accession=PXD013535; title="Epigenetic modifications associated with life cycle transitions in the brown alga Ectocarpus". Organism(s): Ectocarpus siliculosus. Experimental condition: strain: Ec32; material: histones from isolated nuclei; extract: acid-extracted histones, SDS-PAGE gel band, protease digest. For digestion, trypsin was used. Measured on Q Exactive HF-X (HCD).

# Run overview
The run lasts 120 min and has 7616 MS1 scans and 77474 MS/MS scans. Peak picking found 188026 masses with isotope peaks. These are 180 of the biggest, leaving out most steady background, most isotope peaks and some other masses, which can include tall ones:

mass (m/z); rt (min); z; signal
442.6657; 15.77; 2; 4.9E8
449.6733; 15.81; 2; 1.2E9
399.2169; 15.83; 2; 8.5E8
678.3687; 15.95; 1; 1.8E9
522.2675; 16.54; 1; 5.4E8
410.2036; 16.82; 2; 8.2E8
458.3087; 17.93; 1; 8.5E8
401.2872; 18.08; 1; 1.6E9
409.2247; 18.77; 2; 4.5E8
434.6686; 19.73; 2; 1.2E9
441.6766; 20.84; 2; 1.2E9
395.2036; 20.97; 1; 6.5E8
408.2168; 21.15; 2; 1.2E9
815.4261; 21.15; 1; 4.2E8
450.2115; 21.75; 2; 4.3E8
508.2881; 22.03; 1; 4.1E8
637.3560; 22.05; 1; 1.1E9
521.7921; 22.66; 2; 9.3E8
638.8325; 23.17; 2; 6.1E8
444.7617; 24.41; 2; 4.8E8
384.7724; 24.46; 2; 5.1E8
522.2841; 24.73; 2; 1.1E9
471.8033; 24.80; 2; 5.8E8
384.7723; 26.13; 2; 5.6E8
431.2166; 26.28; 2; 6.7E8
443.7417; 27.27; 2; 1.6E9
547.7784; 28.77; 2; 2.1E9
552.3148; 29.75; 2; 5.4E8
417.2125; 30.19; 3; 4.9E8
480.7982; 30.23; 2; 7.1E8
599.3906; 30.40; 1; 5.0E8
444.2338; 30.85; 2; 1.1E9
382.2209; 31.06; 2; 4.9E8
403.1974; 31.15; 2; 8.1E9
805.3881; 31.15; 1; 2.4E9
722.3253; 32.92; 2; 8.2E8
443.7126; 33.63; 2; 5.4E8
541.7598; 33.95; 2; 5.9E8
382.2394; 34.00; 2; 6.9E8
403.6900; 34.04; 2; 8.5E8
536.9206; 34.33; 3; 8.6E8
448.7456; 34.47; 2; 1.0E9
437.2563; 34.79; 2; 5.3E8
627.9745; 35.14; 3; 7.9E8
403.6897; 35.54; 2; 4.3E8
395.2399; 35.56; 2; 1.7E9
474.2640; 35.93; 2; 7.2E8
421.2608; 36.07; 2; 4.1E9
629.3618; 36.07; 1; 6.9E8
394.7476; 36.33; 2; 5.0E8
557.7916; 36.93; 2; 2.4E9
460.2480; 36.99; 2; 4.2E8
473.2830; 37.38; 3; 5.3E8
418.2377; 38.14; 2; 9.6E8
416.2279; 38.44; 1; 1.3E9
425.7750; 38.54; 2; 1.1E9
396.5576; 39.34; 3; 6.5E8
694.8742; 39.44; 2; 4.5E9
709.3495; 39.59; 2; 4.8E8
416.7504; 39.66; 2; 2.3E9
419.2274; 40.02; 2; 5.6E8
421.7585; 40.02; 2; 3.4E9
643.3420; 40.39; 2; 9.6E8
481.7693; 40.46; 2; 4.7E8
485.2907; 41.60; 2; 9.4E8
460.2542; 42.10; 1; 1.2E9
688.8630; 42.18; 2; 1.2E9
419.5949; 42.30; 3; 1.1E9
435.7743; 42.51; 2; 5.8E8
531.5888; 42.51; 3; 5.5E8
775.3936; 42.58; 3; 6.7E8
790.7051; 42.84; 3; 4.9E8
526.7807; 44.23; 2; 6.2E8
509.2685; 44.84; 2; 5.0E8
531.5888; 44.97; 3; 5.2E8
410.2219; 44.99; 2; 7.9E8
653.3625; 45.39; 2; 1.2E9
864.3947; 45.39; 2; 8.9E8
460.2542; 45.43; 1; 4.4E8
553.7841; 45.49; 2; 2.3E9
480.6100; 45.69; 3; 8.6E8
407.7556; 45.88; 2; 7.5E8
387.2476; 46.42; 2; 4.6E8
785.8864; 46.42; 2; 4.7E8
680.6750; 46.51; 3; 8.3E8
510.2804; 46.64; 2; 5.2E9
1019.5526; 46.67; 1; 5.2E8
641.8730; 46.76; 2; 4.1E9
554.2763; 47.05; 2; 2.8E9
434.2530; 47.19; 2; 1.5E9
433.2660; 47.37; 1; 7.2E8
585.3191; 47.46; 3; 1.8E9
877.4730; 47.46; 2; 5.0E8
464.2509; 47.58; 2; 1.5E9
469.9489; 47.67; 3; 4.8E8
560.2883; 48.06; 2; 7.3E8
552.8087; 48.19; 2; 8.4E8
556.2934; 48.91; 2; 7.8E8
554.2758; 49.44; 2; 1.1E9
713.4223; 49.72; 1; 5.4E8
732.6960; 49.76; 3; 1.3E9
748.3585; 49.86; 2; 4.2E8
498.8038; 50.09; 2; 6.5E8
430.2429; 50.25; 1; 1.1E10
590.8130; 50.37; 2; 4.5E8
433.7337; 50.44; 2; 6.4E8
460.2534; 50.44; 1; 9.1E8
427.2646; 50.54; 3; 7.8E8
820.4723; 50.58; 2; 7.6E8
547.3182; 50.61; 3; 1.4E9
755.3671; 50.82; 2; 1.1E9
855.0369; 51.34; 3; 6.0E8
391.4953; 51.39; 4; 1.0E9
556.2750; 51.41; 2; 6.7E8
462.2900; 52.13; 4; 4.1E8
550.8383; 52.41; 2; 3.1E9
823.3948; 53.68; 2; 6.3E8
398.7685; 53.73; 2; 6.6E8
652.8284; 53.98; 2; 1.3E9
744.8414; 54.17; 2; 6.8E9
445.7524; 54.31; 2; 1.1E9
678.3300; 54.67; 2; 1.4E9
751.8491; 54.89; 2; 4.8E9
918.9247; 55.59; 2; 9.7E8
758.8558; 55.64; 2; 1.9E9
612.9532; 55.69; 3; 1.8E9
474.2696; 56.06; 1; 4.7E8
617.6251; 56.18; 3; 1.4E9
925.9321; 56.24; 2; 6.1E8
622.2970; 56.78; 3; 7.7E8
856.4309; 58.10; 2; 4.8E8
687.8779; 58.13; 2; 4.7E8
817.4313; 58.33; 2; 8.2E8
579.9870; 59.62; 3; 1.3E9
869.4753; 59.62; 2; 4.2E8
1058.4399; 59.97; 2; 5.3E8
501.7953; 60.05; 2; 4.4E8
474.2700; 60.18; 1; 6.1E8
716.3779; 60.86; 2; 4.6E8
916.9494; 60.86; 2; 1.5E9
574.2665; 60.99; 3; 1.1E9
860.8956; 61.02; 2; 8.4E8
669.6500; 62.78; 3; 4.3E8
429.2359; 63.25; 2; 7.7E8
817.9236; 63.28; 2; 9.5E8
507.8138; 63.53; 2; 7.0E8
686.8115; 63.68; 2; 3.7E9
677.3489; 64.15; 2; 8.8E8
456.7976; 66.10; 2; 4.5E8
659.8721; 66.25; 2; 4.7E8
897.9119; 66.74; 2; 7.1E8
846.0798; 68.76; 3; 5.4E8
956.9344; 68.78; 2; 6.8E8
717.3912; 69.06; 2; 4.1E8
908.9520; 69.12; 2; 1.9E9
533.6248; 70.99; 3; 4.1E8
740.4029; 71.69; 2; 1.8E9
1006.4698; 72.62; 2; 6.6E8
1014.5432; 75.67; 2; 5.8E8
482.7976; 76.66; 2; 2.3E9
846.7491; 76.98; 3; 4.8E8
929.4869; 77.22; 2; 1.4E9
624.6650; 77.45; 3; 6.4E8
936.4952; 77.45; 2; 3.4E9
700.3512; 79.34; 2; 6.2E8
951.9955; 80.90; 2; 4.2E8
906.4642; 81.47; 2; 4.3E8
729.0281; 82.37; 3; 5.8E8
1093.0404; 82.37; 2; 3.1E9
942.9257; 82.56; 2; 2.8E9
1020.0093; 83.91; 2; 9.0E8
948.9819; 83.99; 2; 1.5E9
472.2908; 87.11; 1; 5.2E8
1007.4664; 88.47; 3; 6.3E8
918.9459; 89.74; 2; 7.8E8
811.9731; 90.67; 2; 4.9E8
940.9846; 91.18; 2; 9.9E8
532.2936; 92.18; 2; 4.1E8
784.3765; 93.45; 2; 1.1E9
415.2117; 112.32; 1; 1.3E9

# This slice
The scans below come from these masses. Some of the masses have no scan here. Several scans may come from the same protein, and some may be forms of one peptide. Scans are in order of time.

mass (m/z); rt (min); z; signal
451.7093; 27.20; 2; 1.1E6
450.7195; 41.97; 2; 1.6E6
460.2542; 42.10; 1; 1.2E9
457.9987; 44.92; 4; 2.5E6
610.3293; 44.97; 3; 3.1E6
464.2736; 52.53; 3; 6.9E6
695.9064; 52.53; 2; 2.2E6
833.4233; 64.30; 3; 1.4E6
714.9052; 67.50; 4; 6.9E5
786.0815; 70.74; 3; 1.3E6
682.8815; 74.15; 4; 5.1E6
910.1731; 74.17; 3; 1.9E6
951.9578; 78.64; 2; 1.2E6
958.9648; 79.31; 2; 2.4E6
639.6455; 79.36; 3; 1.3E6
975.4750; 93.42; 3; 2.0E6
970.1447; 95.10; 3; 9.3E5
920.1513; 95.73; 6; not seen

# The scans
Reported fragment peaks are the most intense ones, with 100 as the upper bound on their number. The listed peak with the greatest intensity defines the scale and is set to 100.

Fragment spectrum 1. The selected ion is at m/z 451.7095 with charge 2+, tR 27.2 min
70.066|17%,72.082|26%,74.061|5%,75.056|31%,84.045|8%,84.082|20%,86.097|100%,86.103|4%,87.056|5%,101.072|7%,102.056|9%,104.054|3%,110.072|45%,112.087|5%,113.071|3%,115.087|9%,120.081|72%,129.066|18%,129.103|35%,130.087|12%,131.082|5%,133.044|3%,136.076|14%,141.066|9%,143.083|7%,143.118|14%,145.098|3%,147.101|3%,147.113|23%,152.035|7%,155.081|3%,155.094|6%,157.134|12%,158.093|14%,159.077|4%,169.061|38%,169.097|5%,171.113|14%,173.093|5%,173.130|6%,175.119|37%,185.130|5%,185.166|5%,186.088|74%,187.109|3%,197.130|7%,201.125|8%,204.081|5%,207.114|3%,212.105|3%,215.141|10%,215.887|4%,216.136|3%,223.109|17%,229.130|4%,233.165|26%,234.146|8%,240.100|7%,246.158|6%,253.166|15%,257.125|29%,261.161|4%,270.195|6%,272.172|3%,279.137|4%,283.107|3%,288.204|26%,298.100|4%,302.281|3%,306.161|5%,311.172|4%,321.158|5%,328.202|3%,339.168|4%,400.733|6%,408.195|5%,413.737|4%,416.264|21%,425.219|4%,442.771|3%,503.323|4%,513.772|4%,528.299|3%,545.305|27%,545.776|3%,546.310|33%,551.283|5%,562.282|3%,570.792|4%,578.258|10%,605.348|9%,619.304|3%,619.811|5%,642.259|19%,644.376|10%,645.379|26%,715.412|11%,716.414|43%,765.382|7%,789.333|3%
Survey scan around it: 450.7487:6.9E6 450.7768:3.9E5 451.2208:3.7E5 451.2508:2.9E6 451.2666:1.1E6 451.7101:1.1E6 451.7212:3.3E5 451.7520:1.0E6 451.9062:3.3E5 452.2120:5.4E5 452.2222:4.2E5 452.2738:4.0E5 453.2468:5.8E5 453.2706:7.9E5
Labelled peaks:
74.061 imm T
84.082 imm K-17
86.097 imm L/I
104.054 imm M
120.081 imm F
129.103 y1-18
130.087 y1-17
133.044 imm C(cam)
147.113 y1
233.165 a2
261.161 b2
408.195 y3
642.259 y5
789.333 y6
ID: LFSM[Oxidation]C[Carbamidomethyl]TK
P(correct): 95%
From: Isochorismatase-like domain-containing protein (Esi_0133_0069, D7FJG0)

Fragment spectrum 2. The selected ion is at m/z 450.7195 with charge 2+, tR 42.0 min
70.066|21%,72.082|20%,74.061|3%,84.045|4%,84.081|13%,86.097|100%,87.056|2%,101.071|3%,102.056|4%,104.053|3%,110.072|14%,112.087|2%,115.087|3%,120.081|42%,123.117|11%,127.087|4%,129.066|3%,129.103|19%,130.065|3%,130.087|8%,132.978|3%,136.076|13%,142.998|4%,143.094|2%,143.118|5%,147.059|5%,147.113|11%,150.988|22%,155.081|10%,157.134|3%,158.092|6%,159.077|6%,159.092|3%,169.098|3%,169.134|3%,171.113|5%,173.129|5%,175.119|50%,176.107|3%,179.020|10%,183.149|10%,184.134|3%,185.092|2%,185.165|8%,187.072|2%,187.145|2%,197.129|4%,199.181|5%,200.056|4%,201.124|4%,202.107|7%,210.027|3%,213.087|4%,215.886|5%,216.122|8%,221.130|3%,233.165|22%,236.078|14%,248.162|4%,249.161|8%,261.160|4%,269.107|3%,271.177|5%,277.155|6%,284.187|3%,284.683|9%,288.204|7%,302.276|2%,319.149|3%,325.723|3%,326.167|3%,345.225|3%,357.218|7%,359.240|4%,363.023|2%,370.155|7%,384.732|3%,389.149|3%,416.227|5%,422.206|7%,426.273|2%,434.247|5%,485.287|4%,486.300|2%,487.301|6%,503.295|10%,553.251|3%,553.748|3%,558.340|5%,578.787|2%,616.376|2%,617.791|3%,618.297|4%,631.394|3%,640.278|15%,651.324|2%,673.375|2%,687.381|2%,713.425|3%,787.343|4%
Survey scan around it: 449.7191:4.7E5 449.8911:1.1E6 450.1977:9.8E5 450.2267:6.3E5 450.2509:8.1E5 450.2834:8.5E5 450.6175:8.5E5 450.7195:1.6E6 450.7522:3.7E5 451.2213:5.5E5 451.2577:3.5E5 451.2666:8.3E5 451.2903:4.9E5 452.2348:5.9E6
Compared with scan 1, this peptide measures about 1.98 Da lighter. The peaks in common include scan 1's b2 and y1. Moved by the same mass: that scan's y5 to 640.278, y6 to 787.343.
Labelled peaks:
74.061 imm T
84.081 imm K-17
86.097 imm L/I
104.053 imm M
120.081 imm F
129.103 y1-18
130.087 y1-17
147.113 y1
233.165 a2
248.162 y2
261.160 b2
422.206 y3
553.251 y4
640.278 y5
787.343 y6
ID: LFSMC[Propionamide]TK
P(correct): 75%
Runners-up: anything else, 25%
From: Isochorismatase-like domain-containing protein (Esi_0133_0069, D7FJG0), if the peptide is right

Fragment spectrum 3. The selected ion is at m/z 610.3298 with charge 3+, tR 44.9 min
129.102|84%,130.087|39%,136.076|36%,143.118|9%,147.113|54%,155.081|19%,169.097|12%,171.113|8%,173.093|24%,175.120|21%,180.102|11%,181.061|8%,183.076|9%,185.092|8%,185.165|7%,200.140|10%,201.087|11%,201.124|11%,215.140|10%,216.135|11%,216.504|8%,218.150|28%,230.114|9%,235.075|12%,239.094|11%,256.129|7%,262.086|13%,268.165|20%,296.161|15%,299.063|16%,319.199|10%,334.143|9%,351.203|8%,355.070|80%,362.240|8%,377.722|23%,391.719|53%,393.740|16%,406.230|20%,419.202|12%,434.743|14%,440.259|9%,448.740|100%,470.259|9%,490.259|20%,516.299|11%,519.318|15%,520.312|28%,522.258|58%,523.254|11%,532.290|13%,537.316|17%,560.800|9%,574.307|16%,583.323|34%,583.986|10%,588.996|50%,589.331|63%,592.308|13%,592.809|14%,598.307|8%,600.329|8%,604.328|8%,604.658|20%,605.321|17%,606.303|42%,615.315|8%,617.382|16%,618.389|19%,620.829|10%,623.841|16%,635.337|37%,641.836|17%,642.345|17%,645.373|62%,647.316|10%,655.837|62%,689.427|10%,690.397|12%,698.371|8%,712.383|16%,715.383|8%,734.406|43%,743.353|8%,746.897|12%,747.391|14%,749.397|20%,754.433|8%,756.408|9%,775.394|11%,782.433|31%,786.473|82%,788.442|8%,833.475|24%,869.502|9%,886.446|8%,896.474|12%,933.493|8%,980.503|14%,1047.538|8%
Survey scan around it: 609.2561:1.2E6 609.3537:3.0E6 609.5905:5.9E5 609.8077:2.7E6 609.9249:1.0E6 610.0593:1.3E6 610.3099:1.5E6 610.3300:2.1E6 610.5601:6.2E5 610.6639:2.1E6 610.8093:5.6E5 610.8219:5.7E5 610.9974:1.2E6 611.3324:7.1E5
Labelled peaks:
129.102 y1-18
130.087 y1-17
143.118 AV-28 internal
147.113 y1
155.081 TA-18 internal
169.097 PA internal
171.113 AV internal
173.093 TA internal
200.140 y2-18
201.124 y2-17
218.150 y2
262.086 NM[Oxidation] internal
268.165 PAV internal
319.199 y3
391.719 b6(2+)
393.740 y8(2+)
406.230 y4
419.202 b3
448.740 b7(2+)
519.318 y5
522.258 b8(2+)
532.290 b4
588.996 p-64(3+)
589.331 p-64(3+) isotope
592.809 y11(2+)
604.328 p-18(3+)
604.658 p-17(3+)
606.303 b10(2+)
617.382 a5
618.389 y6
645.373 b5
647.316 b11-17(2+)
655.837 b11(2+)
689.427 y7
712.383 b12(2+)
746.897 b13-18(2+)
747.391 b13-17(2+)
754.433 a6
782.433 b6
786.473 y8
896.474 b7
ID: FRDLIHNM[Oxidation]PAVISTAK
P(correct): 99%
From: Isochorismatase-like domain-containing protein (Esi_0133_0069, D7FJG0)

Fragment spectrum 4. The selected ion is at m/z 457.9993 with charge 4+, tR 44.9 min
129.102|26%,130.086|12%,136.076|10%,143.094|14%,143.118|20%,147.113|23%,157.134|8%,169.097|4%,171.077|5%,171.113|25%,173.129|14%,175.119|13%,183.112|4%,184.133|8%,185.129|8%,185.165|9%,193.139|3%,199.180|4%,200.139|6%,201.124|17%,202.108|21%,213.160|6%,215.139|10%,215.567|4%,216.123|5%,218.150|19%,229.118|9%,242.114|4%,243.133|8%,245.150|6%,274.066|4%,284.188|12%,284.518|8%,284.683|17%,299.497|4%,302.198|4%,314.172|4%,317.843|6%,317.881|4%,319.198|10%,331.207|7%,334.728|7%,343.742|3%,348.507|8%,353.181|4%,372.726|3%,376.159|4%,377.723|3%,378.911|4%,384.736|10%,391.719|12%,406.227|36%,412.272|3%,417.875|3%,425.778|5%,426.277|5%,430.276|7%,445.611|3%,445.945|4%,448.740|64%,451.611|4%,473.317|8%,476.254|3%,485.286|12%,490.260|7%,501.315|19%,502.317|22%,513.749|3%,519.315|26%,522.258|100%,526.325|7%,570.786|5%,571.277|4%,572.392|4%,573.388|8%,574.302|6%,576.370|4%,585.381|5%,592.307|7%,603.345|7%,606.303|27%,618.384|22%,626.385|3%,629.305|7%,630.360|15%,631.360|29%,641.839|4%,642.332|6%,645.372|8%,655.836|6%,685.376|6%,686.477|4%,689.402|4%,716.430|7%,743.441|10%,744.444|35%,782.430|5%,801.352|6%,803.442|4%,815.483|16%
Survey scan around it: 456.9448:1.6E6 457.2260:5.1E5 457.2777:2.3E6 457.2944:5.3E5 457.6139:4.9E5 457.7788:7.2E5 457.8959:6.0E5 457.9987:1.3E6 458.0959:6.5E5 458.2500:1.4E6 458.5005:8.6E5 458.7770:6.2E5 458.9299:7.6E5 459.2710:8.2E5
Same neutral mass as scan 3, in a different charge state and at about the same time. Shared peaks include that scan's b10(2+), b11(2+), y1, y2, y3, y4, y5 and y6.
Labelled peaks:
129.102 y1-18
130.086 y1-17
147.113 y1
200.139 y2-18
201.124 y2-17
218.150 y2
299.497 b7(3+)
319.198 y3
348.507 b8(3+)
384.736 y8-18(2+)
391.719 b6(2+)
406.227 y4
448.740 b7(2+)
513.749 b8-17(2+)
519.315 y5
522.258 b8(2+)
570.786 b9(2+)
606.303 b10(2+)
618.384 y6
645.372 b5
655.836 b11(2+)
782.430 b6
ID: FRDLIHNM[Oxidation]PAVISTAK
P(correct): 99%
From: Isochorismatase-like domain-containing protein (Esi_0133_0069, D7FJG0)

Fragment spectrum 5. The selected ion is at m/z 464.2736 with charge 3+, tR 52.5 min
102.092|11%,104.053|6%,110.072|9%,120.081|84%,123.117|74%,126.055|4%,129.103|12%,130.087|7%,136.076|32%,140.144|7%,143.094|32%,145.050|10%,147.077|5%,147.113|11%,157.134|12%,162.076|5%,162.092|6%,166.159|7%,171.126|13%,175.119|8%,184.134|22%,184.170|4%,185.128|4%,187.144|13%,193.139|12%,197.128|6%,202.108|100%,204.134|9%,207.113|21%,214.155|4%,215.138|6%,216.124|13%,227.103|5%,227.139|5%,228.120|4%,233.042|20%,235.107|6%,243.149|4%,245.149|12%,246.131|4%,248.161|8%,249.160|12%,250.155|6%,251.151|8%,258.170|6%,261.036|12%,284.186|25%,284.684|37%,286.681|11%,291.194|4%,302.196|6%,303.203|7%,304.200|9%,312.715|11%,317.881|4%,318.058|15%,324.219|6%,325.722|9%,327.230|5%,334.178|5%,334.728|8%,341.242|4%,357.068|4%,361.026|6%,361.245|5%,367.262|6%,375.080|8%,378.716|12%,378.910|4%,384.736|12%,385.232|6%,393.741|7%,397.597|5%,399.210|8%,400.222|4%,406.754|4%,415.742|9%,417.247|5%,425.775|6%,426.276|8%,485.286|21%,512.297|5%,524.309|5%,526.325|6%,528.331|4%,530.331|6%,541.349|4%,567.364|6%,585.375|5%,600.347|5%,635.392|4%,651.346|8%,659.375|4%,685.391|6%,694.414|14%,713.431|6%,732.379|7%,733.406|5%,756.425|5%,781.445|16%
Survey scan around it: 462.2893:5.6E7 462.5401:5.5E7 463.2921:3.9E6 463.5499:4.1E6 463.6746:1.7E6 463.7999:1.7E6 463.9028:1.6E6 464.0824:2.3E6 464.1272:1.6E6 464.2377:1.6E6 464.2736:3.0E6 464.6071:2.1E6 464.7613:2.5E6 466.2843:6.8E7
Labelled peaks:
110.072 imm H
129.103 y1-18
130.087 y1-17
147.113 y1
157.134 a2
185.128 b2
204.134 y2
303.203 y3
378.716 y7(2+)
400.222 y4-17
417.247 y4
530.331 y5
635.392 b6
659.375 y6
756.425 y7
ID: ALLHTVPELNVGK
P(correct): 90%
From: Isochorismatase-like domain-containing protein (Esi_0133_0069, D7FJG0)

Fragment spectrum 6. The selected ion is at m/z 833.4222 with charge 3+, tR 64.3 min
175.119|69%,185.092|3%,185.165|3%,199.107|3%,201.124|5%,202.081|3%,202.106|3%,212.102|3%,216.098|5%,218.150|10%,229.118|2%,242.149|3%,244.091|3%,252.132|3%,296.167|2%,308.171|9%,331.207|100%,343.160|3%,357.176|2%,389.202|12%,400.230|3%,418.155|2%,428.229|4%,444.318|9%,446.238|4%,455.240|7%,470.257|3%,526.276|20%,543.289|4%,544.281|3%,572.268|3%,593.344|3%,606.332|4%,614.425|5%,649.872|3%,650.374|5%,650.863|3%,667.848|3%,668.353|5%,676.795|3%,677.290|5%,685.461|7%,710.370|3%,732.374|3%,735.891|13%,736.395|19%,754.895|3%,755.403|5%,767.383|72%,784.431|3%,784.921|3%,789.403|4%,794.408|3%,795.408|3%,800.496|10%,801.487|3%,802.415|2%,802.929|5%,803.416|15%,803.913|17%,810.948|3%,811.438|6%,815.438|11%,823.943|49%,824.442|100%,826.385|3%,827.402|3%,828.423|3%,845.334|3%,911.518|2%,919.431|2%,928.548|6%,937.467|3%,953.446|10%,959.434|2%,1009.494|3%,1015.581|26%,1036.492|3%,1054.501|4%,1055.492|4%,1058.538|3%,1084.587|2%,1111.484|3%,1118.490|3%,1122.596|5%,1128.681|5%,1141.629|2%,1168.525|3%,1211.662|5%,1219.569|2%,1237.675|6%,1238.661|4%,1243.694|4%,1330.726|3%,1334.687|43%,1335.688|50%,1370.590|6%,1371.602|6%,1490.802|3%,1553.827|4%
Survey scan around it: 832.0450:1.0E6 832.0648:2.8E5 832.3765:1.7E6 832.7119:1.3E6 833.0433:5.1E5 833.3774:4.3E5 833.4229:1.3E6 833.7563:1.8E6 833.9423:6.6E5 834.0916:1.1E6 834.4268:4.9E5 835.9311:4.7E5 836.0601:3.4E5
Labelled peaks:
201.124 y2-17
218.150 y2
308.171 b3
444.318 y4
455.240 b4
526.276 b5
614.425 y6
676.795 b13-18(2+)
677.290 b13-17(2+)
685.461 y7
710.370 b7
800.496 y8
828.423 y16-18(2+)
911.518 y9-17
928.548 y9
953.446 b9
1015.581 y10
1036.492 b10-18
1054.501 b10
1128.681 y11
1168.525 b11
1243.694 y12
1330.726 y13
1370.590 b13
1371.602 b13 isotope
ID: AVHFAPSDQTNSDISQDAGIIIAK
P(correct): 99%
From: DNA-directed RNA polymerase RpoA/D/Rpb3-type domain-containing protein (Esi_0107_0021, D7FHB9)

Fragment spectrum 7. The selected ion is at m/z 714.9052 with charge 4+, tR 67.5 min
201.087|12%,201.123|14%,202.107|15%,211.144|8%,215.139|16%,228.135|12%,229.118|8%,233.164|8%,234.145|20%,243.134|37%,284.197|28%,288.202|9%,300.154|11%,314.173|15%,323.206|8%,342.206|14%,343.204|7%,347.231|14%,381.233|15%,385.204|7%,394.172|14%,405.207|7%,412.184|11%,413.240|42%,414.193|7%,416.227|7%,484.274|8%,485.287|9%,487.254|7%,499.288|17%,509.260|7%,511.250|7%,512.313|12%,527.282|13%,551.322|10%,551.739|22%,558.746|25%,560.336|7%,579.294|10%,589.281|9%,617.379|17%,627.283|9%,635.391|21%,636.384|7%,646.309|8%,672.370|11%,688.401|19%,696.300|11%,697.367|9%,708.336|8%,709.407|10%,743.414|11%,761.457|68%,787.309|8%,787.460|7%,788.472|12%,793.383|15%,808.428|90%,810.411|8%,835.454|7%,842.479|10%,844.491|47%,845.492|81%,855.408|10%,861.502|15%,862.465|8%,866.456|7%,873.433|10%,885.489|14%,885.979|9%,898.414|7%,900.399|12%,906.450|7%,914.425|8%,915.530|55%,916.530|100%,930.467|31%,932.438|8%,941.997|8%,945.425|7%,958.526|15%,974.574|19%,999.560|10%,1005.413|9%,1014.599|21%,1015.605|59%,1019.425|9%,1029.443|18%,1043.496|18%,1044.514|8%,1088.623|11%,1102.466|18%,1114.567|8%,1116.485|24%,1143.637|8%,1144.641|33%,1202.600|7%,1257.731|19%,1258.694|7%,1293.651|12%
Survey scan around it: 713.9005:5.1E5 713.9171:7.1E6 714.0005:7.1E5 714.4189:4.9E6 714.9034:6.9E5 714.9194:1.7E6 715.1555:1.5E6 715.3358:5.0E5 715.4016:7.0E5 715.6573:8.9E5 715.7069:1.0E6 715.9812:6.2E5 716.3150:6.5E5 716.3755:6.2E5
Labelled peaks:
381.233 y6(2+)
551.322 y4
617.379 b6-18
635.391 b6
761.457 y6
885.489 b17(2+)
974.574 b9
1088.623 b10
1144.641 b22-18(2+)
ID: ALLHTVPELNVGKGPDQINVPIFEKK
P(correct): 90%
From: Isochorismatase-like domain-containing protein (Esi_0133_0069, D7FJG0)
Probable second peptide in the scan: AVLEVAGVQNVLSK, 2+, precursor 713.92. Ions: y2 234.145, b3 284.197, y3 347.231, b4 413.240, b5 512.313, y6 688.401, y8 844.491, y9 915.530, y10 1014.599, y11 1143.637

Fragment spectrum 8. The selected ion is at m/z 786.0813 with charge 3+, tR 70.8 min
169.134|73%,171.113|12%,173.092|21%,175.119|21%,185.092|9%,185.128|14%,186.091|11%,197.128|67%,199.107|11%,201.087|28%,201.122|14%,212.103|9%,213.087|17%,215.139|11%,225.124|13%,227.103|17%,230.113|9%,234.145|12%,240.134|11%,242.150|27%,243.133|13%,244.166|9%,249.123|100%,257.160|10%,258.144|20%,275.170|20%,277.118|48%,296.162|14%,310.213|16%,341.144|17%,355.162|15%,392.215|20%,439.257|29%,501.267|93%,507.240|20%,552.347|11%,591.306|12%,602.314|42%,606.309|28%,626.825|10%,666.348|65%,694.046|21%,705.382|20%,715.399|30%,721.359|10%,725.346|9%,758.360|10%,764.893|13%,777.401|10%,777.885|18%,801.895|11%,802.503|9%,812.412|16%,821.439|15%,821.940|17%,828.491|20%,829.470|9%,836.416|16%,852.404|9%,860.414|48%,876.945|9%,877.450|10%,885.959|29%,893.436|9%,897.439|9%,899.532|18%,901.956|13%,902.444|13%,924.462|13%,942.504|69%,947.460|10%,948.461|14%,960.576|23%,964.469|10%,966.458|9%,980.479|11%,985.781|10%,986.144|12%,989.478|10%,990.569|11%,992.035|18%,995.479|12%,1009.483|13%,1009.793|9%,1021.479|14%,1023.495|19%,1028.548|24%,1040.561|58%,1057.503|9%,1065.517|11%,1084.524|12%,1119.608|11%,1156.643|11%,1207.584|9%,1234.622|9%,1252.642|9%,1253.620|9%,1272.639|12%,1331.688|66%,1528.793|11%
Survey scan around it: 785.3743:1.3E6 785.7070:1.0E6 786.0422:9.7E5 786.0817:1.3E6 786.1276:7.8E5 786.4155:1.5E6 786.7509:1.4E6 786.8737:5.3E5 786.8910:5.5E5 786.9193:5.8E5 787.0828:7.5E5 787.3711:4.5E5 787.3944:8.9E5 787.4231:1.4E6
Labelled peaks:
249.123 a2
257.160 y2-18
258.144 y2-17
275.170 y2
277.118 b2
310.213 PVI internal
355.162 PEQ internal
439.257 EPVI internal
501.267 y4
602.314 y5
694.046 y18(3+)
715.399 y6
764.893 b13(2+)
812.412 b14-18(2+)
821.439 y14(2+)
821.940 y14(2+) isotope
828.491 y7
876.945 y15-18(2+)
877.450 y15-17(2+)
885.959 y15(2+)
899.532 y8
942.504 b8
992.035 y17(2+)
1028.548 y9
1040.561 y18(2+)
1156.643 y10
1528.793 y13
ID: FEPVIEINEEKEALLTPEQK
P(correct): 99%
From: DNA-directed RNA polymerase RpoA/D/Rpb3-type domain-containing protein (Esi_0107_0021, D7FHB9)
Probable second peptide in the scan: EALM[Oxidation]TTVHAM[Oxidation]TATQMVVDGTSK, 3+, precursor 785.37. Ions: b2 201.087, y2 234.145, y4 392.215, y5 507.240, y6 606.309, y7 705.382, y8 836.416, y10 1065.517

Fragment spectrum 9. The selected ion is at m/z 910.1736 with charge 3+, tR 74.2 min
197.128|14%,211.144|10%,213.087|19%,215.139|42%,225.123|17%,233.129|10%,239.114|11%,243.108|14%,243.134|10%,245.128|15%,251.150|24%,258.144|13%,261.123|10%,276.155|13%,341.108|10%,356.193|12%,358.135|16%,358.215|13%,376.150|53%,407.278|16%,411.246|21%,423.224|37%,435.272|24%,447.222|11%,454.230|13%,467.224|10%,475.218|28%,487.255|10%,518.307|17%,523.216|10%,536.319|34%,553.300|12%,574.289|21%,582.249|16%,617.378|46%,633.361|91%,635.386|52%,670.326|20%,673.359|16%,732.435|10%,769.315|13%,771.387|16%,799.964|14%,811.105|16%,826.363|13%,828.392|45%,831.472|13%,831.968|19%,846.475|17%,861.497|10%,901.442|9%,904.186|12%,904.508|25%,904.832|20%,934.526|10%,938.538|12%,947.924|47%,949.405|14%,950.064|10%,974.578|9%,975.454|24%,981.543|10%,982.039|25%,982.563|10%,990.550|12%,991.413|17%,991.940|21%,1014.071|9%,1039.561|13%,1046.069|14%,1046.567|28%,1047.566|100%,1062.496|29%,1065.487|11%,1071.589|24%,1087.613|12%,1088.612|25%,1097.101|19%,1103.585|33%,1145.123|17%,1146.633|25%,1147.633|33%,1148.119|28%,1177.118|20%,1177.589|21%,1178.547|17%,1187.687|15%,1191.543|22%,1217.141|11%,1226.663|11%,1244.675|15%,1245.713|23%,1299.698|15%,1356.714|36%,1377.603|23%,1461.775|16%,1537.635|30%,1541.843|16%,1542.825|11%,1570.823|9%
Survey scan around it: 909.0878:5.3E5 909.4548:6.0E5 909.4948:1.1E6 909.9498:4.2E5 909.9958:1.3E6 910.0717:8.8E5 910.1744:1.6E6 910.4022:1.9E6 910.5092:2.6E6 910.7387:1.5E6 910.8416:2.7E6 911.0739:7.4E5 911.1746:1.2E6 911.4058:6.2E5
Relative to scan 7, this peptide measures about 128.09 Da lighter. Shared peaks include that scan's b6, b9 and b10. Moved by the same mass: that scan's y4 to 423.224 (y3 here), y6 to 633.361 (y5 here).
Labelled peaks:
258.144 y2-18
276.155 y2
356.193 QIN internal
358.215 PIF internal
407.278 a4
423.224 y3
435.272 b4
454.230 PELN internal
487.255 PIFE internal
518.307 b5-18
536.319 b5
553.300 PELNV internal
617.378 b6-18
633.361 y5
635.386 b6
732.435 b7
811.105 y22(3+)
846.475 y7
861.497 b8
904.186 p-18(3+)
904.508 p-17(3+)
934.526 y17(2+)
974.578 b9
990.550 b19-17(2+)
1039.561 b20-18(2+)
1047.566 y19(2+)
1071.589 b10-17
1087.613 y9
1088.612 b10
1097.101 b21(2+)
1145.123 b22-17(2+)
1147.633 y21(2+)
1187.687 b11
1299.698 y11
1356.714 y12
1541.843 y14
ID: ALLHTVPELNVGKGPDQINVPIFEK
P(correct): 99%
From: Isochorismatase-like domain-containing protein (Esi_0133_0069, D7FJG0)
Probable second peptide in the scan: ELGGQDFSPFIC[Carbamidomethyl]GEESFGTGSDHVR, 3+, precursor 910.07. Ions: b2 243.134, y3 411.246, y6 670.326, y8 828.392, y10 1062.496, y11 1191.543, y13 1377.603, y14 1537.635

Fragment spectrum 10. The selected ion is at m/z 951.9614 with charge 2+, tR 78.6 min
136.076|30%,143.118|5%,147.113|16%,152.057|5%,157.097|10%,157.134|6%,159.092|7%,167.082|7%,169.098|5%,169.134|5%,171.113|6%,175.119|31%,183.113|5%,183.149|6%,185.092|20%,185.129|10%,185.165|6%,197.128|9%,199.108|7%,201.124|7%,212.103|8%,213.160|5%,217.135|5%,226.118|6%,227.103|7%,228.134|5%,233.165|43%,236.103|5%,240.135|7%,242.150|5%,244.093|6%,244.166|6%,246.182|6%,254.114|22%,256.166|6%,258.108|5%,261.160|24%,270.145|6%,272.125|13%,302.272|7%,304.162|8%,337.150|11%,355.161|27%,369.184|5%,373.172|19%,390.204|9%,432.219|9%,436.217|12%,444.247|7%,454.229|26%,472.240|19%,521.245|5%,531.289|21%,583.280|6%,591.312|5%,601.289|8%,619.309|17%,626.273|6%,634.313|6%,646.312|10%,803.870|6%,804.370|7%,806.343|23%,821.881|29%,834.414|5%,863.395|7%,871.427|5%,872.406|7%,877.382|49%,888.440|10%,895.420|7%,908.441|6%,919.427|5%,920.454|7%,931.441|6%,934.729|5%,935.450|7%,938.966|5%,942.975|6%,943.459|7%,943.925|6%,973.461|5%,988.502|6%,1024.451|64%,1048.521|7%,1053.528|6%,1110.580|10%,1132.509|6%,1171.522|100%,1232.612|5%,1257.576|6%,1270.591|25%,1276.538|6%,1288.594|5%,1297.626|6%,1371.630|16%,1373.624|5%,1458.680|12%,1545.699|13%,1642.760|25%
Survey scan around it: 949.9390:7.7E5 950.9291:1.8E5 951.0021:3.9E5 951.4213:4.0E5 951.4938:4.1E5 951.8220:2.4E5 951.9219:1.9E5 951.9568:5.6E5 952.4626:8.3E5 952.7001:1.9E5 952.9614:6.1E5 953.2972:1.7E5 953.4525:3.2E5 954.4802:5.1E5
Labelled peaks:
157.097 PS-28 internal
167.082 PS-18 internal
175.119 y1
183.113 TV-18 internal
185.092 PS internal
201.124 TV internal
228.134 VQ internal
233.165 a2
254.114 PSS-18 internal
258.108 QE internal
261.160 b2
272.125 PSS internal
304.162 y2
373.172 PSST internal
432.219 y3
472.240 PSSTV internal
531.289 y4
619.309 PSSTVF internal
646.312 y5
806.343 y6
821.881 y14(2+)
877.382 y7
895.420 y15(2+)
1024.451 y8
1171.522 y9
1270.591 y10
1371.630 y11
1458.680 y12
1545.699 y13
1642.760 y14
ID: IFPSSTVFFAC[Carbamidomethyl]DVQER
P(correct): 99%
From: Isochorismatase-like domain-containing protein (Esi_0133_0069, D7FJG0)

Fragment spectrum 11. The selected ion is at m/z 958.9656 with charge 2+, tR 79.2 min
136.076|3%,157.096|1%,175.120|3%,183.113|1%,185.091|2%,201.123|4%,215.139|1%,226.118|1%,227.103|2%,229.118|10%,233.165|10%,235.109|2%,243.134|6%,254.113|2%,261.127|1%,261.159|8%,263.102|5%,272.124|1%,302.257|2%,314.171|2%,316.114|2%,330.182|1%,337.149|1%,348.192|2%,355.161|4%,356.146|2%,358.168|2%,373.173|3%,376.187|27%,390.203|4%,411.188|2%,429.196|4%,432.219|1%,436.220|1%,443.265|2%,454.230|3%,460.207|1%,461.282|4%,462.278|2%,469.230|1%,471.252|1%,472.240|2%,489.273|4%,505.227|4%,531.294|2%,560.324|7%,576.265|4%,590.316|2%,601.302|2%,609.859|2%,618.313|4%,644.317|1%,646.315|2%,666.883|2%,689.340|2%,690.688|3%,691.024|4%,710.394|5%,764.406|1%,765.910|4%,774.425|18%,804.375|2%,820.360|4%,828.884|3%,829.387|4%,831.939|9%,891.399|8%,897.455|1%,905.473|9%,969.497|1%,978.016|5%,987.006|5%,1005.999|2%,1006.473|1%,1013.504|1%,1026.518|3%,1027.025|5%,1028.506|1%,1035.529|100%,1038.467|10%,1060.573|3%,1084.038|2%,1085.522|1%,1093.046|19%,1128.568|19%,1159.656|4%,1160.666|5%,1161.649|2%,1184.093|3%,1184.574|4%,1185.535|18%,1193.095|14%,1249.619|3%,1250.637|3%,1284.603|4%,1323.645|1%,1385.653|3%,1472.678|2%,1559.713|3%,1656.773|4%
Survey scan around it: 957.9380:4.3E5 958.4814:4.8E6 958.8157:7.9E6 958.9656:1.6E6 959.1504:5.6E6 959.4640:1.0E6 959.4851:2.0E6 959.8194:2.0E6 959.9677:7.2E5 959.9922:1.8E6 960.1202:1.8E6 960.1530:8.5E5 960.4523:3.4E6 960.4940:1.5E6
Against scan 10, this peptide measures about 14.01 Da heavier. Recurring here: scan 10's b2, y1, y3, y4 and y5. Shifted by that mass: scan 10's y6 to 820.360, y7 to 891.399, y8 to 1038.467, y9 to 1185.535, y10 to 1284.603.
Labelled peaks:
175.120 y1
233.165 a2
261.159 b2
432.219 y3
531.294 y4
646.315 y5
820.360 y6
828.884 y14(2+)
829.387 y14(2+) isotope
891.399 y7
1026.518 b9
1038.467 y8
1185.535 y9
1284.603 y10
1385.653 y11
1472.678 y12
1559.713 y13
1656.773 y14
ID: IFPSSTVFFAC[Propionamide]DVQER
P(correct): 75%
Runners-up: anything else, 25%
From: Isochorismatase-like domain-containing protein (Esi_0133_0069, D7FJG0), if the peptide is right

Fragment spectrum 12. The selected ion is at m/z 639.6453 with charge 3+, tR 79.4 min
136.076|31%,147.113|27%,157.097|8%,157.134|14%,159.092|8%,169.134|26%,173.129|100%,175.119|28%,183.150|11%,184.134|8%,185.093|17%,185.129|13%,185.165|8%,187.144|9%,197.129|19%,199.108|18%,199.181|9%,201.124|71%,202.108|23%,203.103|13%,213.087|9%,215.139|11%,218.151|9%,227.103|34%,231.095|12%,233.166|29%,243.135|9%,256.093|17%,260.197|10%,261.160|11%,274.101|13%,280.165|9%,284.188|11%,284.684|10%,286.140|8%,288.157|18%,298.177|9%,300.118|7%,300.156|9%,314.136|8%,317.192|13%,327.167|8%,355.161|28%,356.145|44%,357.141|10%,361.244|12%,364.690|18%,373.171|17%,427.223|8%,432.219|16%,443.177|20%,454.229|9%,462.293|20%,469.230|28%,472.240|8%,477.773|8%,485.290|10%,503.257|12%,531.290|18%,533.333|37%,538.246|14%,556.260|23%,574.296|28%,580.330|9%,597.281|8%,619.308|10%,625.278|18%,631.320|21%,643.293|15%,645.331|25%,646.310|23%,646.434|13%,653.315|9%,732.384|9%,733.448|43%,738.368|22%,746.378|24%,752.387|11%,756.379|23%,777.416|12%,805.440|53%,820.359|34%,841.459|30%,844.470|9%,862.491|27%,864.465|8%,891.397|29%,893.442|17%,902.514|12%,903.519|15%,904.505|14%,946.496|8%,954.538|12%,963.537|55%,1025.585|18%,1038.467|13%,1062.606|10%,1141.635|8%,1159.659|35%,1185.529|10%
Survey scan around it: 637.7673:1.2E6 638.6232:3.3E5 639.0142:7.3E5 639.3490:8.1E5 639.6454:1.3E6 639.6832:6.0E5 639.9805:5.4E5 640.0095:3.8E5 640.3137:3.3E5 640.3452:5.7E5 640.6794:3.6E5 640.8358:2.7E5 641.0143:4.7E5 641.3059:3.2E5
Labelled peaks:
175.119 y1
233.166 a2
261.160 b2
432.219 y3
531.290 y4
646.310 y5
732.384 b7
820.359 y6
891.397 y7
1038.467 y8
1185.529 y9
ID: IFPSSTVFFAC[Propionamide]DVQER
P(correct): 40%
Runners-up: anything else, 60%
From: Isochorismatase-like domain-containing protein (Esi_0133_0069, D7FJG0), if the peptide is right

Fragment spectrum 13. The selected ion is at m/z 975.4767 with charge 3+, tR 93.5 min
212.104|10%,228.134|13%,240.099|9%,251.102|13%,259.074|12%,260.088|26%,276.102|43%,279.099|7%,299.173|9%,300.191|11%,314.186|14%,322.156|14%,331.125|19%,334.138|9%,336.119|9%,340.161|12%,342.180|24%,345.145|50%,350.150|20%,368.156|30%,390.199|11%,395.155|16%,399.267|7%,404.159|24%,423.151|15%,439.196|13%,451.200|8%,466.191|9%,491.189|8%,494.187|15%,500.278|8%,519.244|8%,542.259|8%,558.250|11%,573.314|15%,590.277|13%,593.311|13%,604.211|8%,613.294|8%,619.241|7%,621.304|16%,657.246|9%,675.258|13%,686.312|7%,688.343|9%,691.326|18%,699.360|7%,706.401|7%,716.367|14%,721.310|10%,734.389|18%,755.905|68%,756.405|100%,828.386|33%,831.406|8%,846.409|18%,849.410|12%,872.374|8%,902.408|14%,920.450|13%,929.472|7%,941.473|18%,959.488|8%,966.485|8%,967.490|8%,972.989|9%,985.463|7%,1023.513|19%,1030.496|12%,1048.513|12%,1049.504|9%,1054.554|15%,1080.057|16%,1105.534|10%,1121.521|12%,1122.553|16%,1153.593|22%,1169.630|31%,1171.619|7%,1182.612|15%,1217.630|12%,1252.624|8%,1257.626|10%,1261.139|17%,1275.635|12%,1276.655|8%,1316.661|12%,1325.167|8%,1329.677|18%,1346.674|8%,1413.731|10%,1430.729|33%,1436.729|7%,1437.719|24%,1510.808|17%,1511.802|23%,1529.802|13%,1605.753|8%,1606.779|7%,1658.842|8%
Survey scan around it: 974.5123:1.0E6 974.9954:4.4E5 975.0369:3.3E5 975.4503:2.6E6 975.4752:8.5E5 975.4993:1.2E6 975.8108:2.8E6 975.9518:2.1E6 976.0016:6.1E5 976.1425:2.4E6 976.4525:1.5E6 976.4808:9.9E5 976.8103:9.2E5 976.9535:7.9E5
Labelled peaks:
212.104 b2-64
259.074 b2-17
276.102 b2
340.161 b3-64
390.199 y3
404.159 b3
439.196 HTAE internal
491.189 b4
519.244 y4
590.277 y5
691.326 y6
756.405 y13-18(2+)
828.386 y7
929.472 y16(2+)
941.473 y8
972.989 y17(2+)
1023.513 y18(2+)
1054.554 y9
1080.057 y19(2+)
1153.593 y20(2+)
1182.612 y10
1217.630 y22(2+)
1252.624 y23-17(2+)
1261.139 y23(2+)
1316.661 y24-17(2+)
1325.167 y24(2+)
1329.677 y11
1430.729 y12
1511.802 y13-18
1529.802 y13
ID: M[Oxidation]QQSGAFLTSAEQVTFQLLHTAENEK
P(correct): 99%
From: Isochorismatase-like domain-containing protein (Esi_0133_0069, D7FJG0)

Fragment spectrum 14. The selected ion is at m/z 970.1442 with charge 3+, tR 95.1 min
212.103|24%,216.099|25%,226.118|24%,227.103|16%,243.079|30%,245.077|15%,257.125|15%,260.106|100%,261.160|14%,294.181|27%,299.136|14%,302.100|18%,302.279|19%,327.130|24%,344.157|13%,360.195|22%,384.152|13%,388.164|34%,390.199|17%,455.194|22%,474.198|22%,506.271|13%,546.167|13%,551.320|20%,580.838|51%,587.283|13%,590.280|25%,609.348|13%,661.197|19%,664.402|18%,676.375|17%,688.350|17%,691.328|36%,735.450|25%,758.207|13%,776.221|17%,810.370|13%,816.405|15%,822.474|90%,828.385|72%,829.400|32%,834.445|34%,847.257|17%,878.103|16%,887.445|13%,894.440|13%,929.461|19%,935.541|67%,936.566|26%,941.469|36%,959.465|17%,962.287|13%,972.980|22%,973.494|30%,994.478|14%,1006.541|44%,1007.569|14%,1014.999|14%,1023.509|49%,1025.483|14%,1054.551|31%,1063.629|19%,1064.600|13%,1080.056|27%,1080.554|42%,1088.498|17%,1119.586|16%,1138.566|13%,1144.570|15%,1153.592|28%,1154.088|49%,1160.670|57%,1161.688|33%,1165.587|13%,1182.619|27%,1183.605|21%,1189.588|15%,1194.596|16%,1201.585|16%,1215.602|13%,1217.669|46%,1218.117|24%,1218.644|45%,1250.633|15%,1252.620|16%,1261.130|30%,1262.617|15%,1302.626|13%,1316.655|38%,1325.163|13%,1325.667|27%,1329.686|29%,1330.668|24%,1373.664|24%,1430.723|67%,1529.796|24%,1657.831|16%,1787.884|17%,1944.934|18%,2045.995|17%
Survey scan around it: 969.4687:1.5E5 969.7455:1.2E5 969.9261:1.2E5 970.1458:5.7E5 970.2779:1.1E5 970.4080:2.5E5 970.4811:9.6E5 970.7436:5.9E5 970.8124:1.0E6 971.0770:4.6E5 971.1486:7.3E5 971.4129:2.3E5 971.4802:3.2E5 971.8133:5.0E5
Relative to scan 13, the neutral mass is about 16.00 Da lighter. Recurring here: scan 13's y13, y16(2+), y17(2+), y18(2+), y19(2+), y20(2+), y23(2+) and y24(2+). Moved by the same mass: that scan's b2 to 260.106, b3 to 388.164.
Labelled peaks:
216.099 SGA internal
243.079 b2-17
260.106 b2
344.157 QQS internal
388.164 b3
390.199 y3
590.280 y5
691.328 y6
810.370 y7-18
828.385 y7
929.461 y16(2+)
941.469 y8
972.980 y17(2+)
1014.999 y18-17(2+)
1023.509 y18(2+)
1054.551 y9
1080.056 y19(2+)
1080.554 y19(2+) isotope
1144.570 y20-18(2+)
1153.592 y20(2+)
1154.088 y20(2+) isotope
1165.587 y10-17
1182.619 y10
1252.620 y23-17(2+)
1261.130 y23(2+)
1316.655 y24-17(2+)
1325.163 y24(2+)
1325.667 y24(2+) isotope
1329.686 y11
1430.723 y12
1529.796 y13
1657.831 y14
1944.934 y17
2045.995 y18
ID: MQQSGAFLTSAEQVTFQLLHTAENEK
P(correct): 99%
From: Isochorismatase-like domain-containing protein (Esi_0133_0069, D7FJG0)
Probable second peptide in the scan: ADDEDDDADENDDADAGPGALSALTGVFK, 3+, precursor 970.41. Ions: y2 294.181, b3 302.100, b5 546.167, y5 551.320, b6 661.197, y6 664.402, b7 776.221, y8 822.474, b8 847.257, b9 962.287, y12 1160.670

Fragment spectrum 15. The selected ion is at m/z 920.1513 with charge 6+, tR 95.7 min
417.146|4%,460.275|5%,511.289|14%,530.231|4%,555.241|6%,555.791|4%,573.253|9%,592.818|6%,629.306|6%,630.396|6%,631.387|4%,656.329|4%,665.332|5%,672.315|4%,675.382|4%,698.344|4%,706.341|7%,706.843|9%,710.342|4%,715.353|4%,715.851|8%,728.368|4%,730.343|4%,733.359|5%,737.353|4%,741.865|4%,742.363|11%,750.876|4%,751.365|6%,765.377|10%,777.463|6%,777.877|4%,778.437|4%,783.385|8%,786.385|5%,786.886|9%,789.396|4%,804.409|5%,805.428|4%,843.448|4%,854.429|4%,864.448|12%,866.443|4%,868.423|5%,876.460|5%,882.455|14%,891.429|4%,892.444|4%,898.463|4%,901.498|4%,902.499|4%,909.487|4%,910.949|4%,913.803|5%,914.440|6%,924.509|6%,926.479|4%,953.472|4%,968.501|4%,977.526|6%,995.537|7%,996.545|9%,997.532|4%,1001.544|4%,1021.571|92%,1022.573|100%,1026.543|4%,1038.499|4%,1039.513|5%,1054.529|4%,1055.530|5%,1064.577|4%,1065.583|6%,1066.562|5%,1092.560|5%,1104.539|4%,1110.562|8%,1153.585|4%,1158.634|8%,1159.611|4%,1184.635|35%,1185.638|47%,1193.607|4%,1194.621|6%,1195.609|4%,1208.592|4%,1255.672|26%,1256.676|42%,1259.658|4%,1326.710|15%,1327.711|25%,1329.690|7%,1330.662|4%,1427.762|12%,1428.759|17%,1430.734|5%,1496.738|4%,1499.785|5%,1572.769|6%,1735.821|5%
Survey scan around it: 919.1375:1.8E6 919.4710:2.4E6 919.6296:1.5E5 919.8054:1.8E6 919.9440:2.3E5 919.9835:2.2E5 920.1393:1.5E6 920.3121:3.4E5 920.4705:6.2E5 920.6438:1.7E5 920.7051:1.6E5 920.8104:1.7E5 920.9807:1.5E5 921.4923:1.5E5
Labelled peaks: no assignments
ID: unidentified
Several fragments fit a peptide of similar m/z: EEGKEPIVLDM[Oxidation]ATAAYPFFGLLEAK, 3+, precursor 919.14. Ions: y4 460.275, b5 573.253, b7 783.385, b8 882.455, b9 995.537, y9 1021.571, b10 1110.562, y10 1184.635, y11 1255.672, y12 1326.710, y13 1427.762

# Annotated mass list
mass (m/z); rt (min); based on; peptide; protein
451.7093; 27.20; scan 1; LFSM[Oxidation]C[Carbamidomethyl]TK; Isochorismatase-like domain-containing protein (D7FJG0)
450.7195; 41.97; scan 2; LFSMC[Propionamide]TK (uncertain); Isochorismatase-like domain-containing protein (D7FJG0), if the peptide is right
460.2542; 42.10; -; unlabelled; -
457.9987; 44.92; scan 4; FRDLIHNM[Oxidation]PAVISTAK; Isochorismatase-like domain-containing protein (D7FJG0)
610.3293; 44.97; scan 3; FRDLIHNM[Oxidation]PAVISTAK; Isochorismatase-like domain-containing protein (D7FJG0)
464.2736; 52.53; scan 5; ALLHTVPELNVGK; Isochorismatase-like domain-containing protein (D7FJG0)
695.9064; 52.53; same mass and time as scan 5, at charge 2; ALLHTVPELNVGK; Isochorismatase-like domain-containing protein (D7FJG0)
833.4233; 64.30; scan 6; AVHFAPSDQTNSDISQDAGIIIAK; DNA-directed RNA polymerase RpoA/D/Rpb3-type domain-containing protein (D7FHB9)
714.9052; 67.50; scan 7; ALLHTVPELNVGKGPDQINVPIFEKK; Isochorismatase-like domain-containing protein (D7FJG0)
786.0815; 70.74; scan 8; FEPVIEINEEKEALLTPEQK; DNA-directed RNA polymerase RpoA/D/Rpb3-type domain-containing protein (D7FHB9)
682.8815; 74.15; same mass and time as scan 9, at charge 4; ALLHTVPELNVGKGPDQINVPIFEK; Isochorismatase-like domain-containing protein (D7FJG0)
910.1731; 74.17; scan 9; ALLHTVPELNVGKGPDQINVPIFEK; Isochorismatase-like domain-containing protein (D7FJG0)
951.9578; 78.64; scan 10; IFPSSTVFFAC[Carbamidomethyl]DVQER; Isochorismatase-like domain-containing protein (D7FJG0)
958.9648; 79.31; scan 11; IFPSSTVFFAC[Propionamide]DVQER (uncertain); Isochorismatase-like domain-containing protein (D7FJG0), if the peptide is right
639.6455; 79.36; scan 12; IFPSSTVFFAC[Propionamide]DVQER (only a guess); Isochorismatase-like domain-containing protein (D7FJG0), if the peptide is right
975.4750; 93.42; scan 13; M[Oxidation]QQSGAFLTSAEQVTFQLLHTAENEK; Isochorismatase-like domain-containing protein (D7FJG0)
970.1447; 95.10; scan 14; MQQSGAFLTSAEQVTFQLLHTAENEK; Isochorismatase-like domain-containing protein (D7FJG0)
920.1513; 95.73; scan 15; unlabelled; -

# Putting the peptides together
- Scans 1, 3, 4, 5, 7, 9, 10, 13 and 14: 7 peptides of Isochorismatase-like domain-containing protein (Esi_0133_0069, D7FJG0). These scans cover residues 75-106, 128-160 and 222-247 of its 272 residues. Scans 2, 11 and 12 may belong here too.
- Scans 6 and 8: 2 peptides of DNA-directed RNA polymerase RpoA/D/Rpb3-type domain-containing protein (Esi_0107_0021, D7FHB9). These scans cover residues 138-161 and 195-214 of its 262 residues.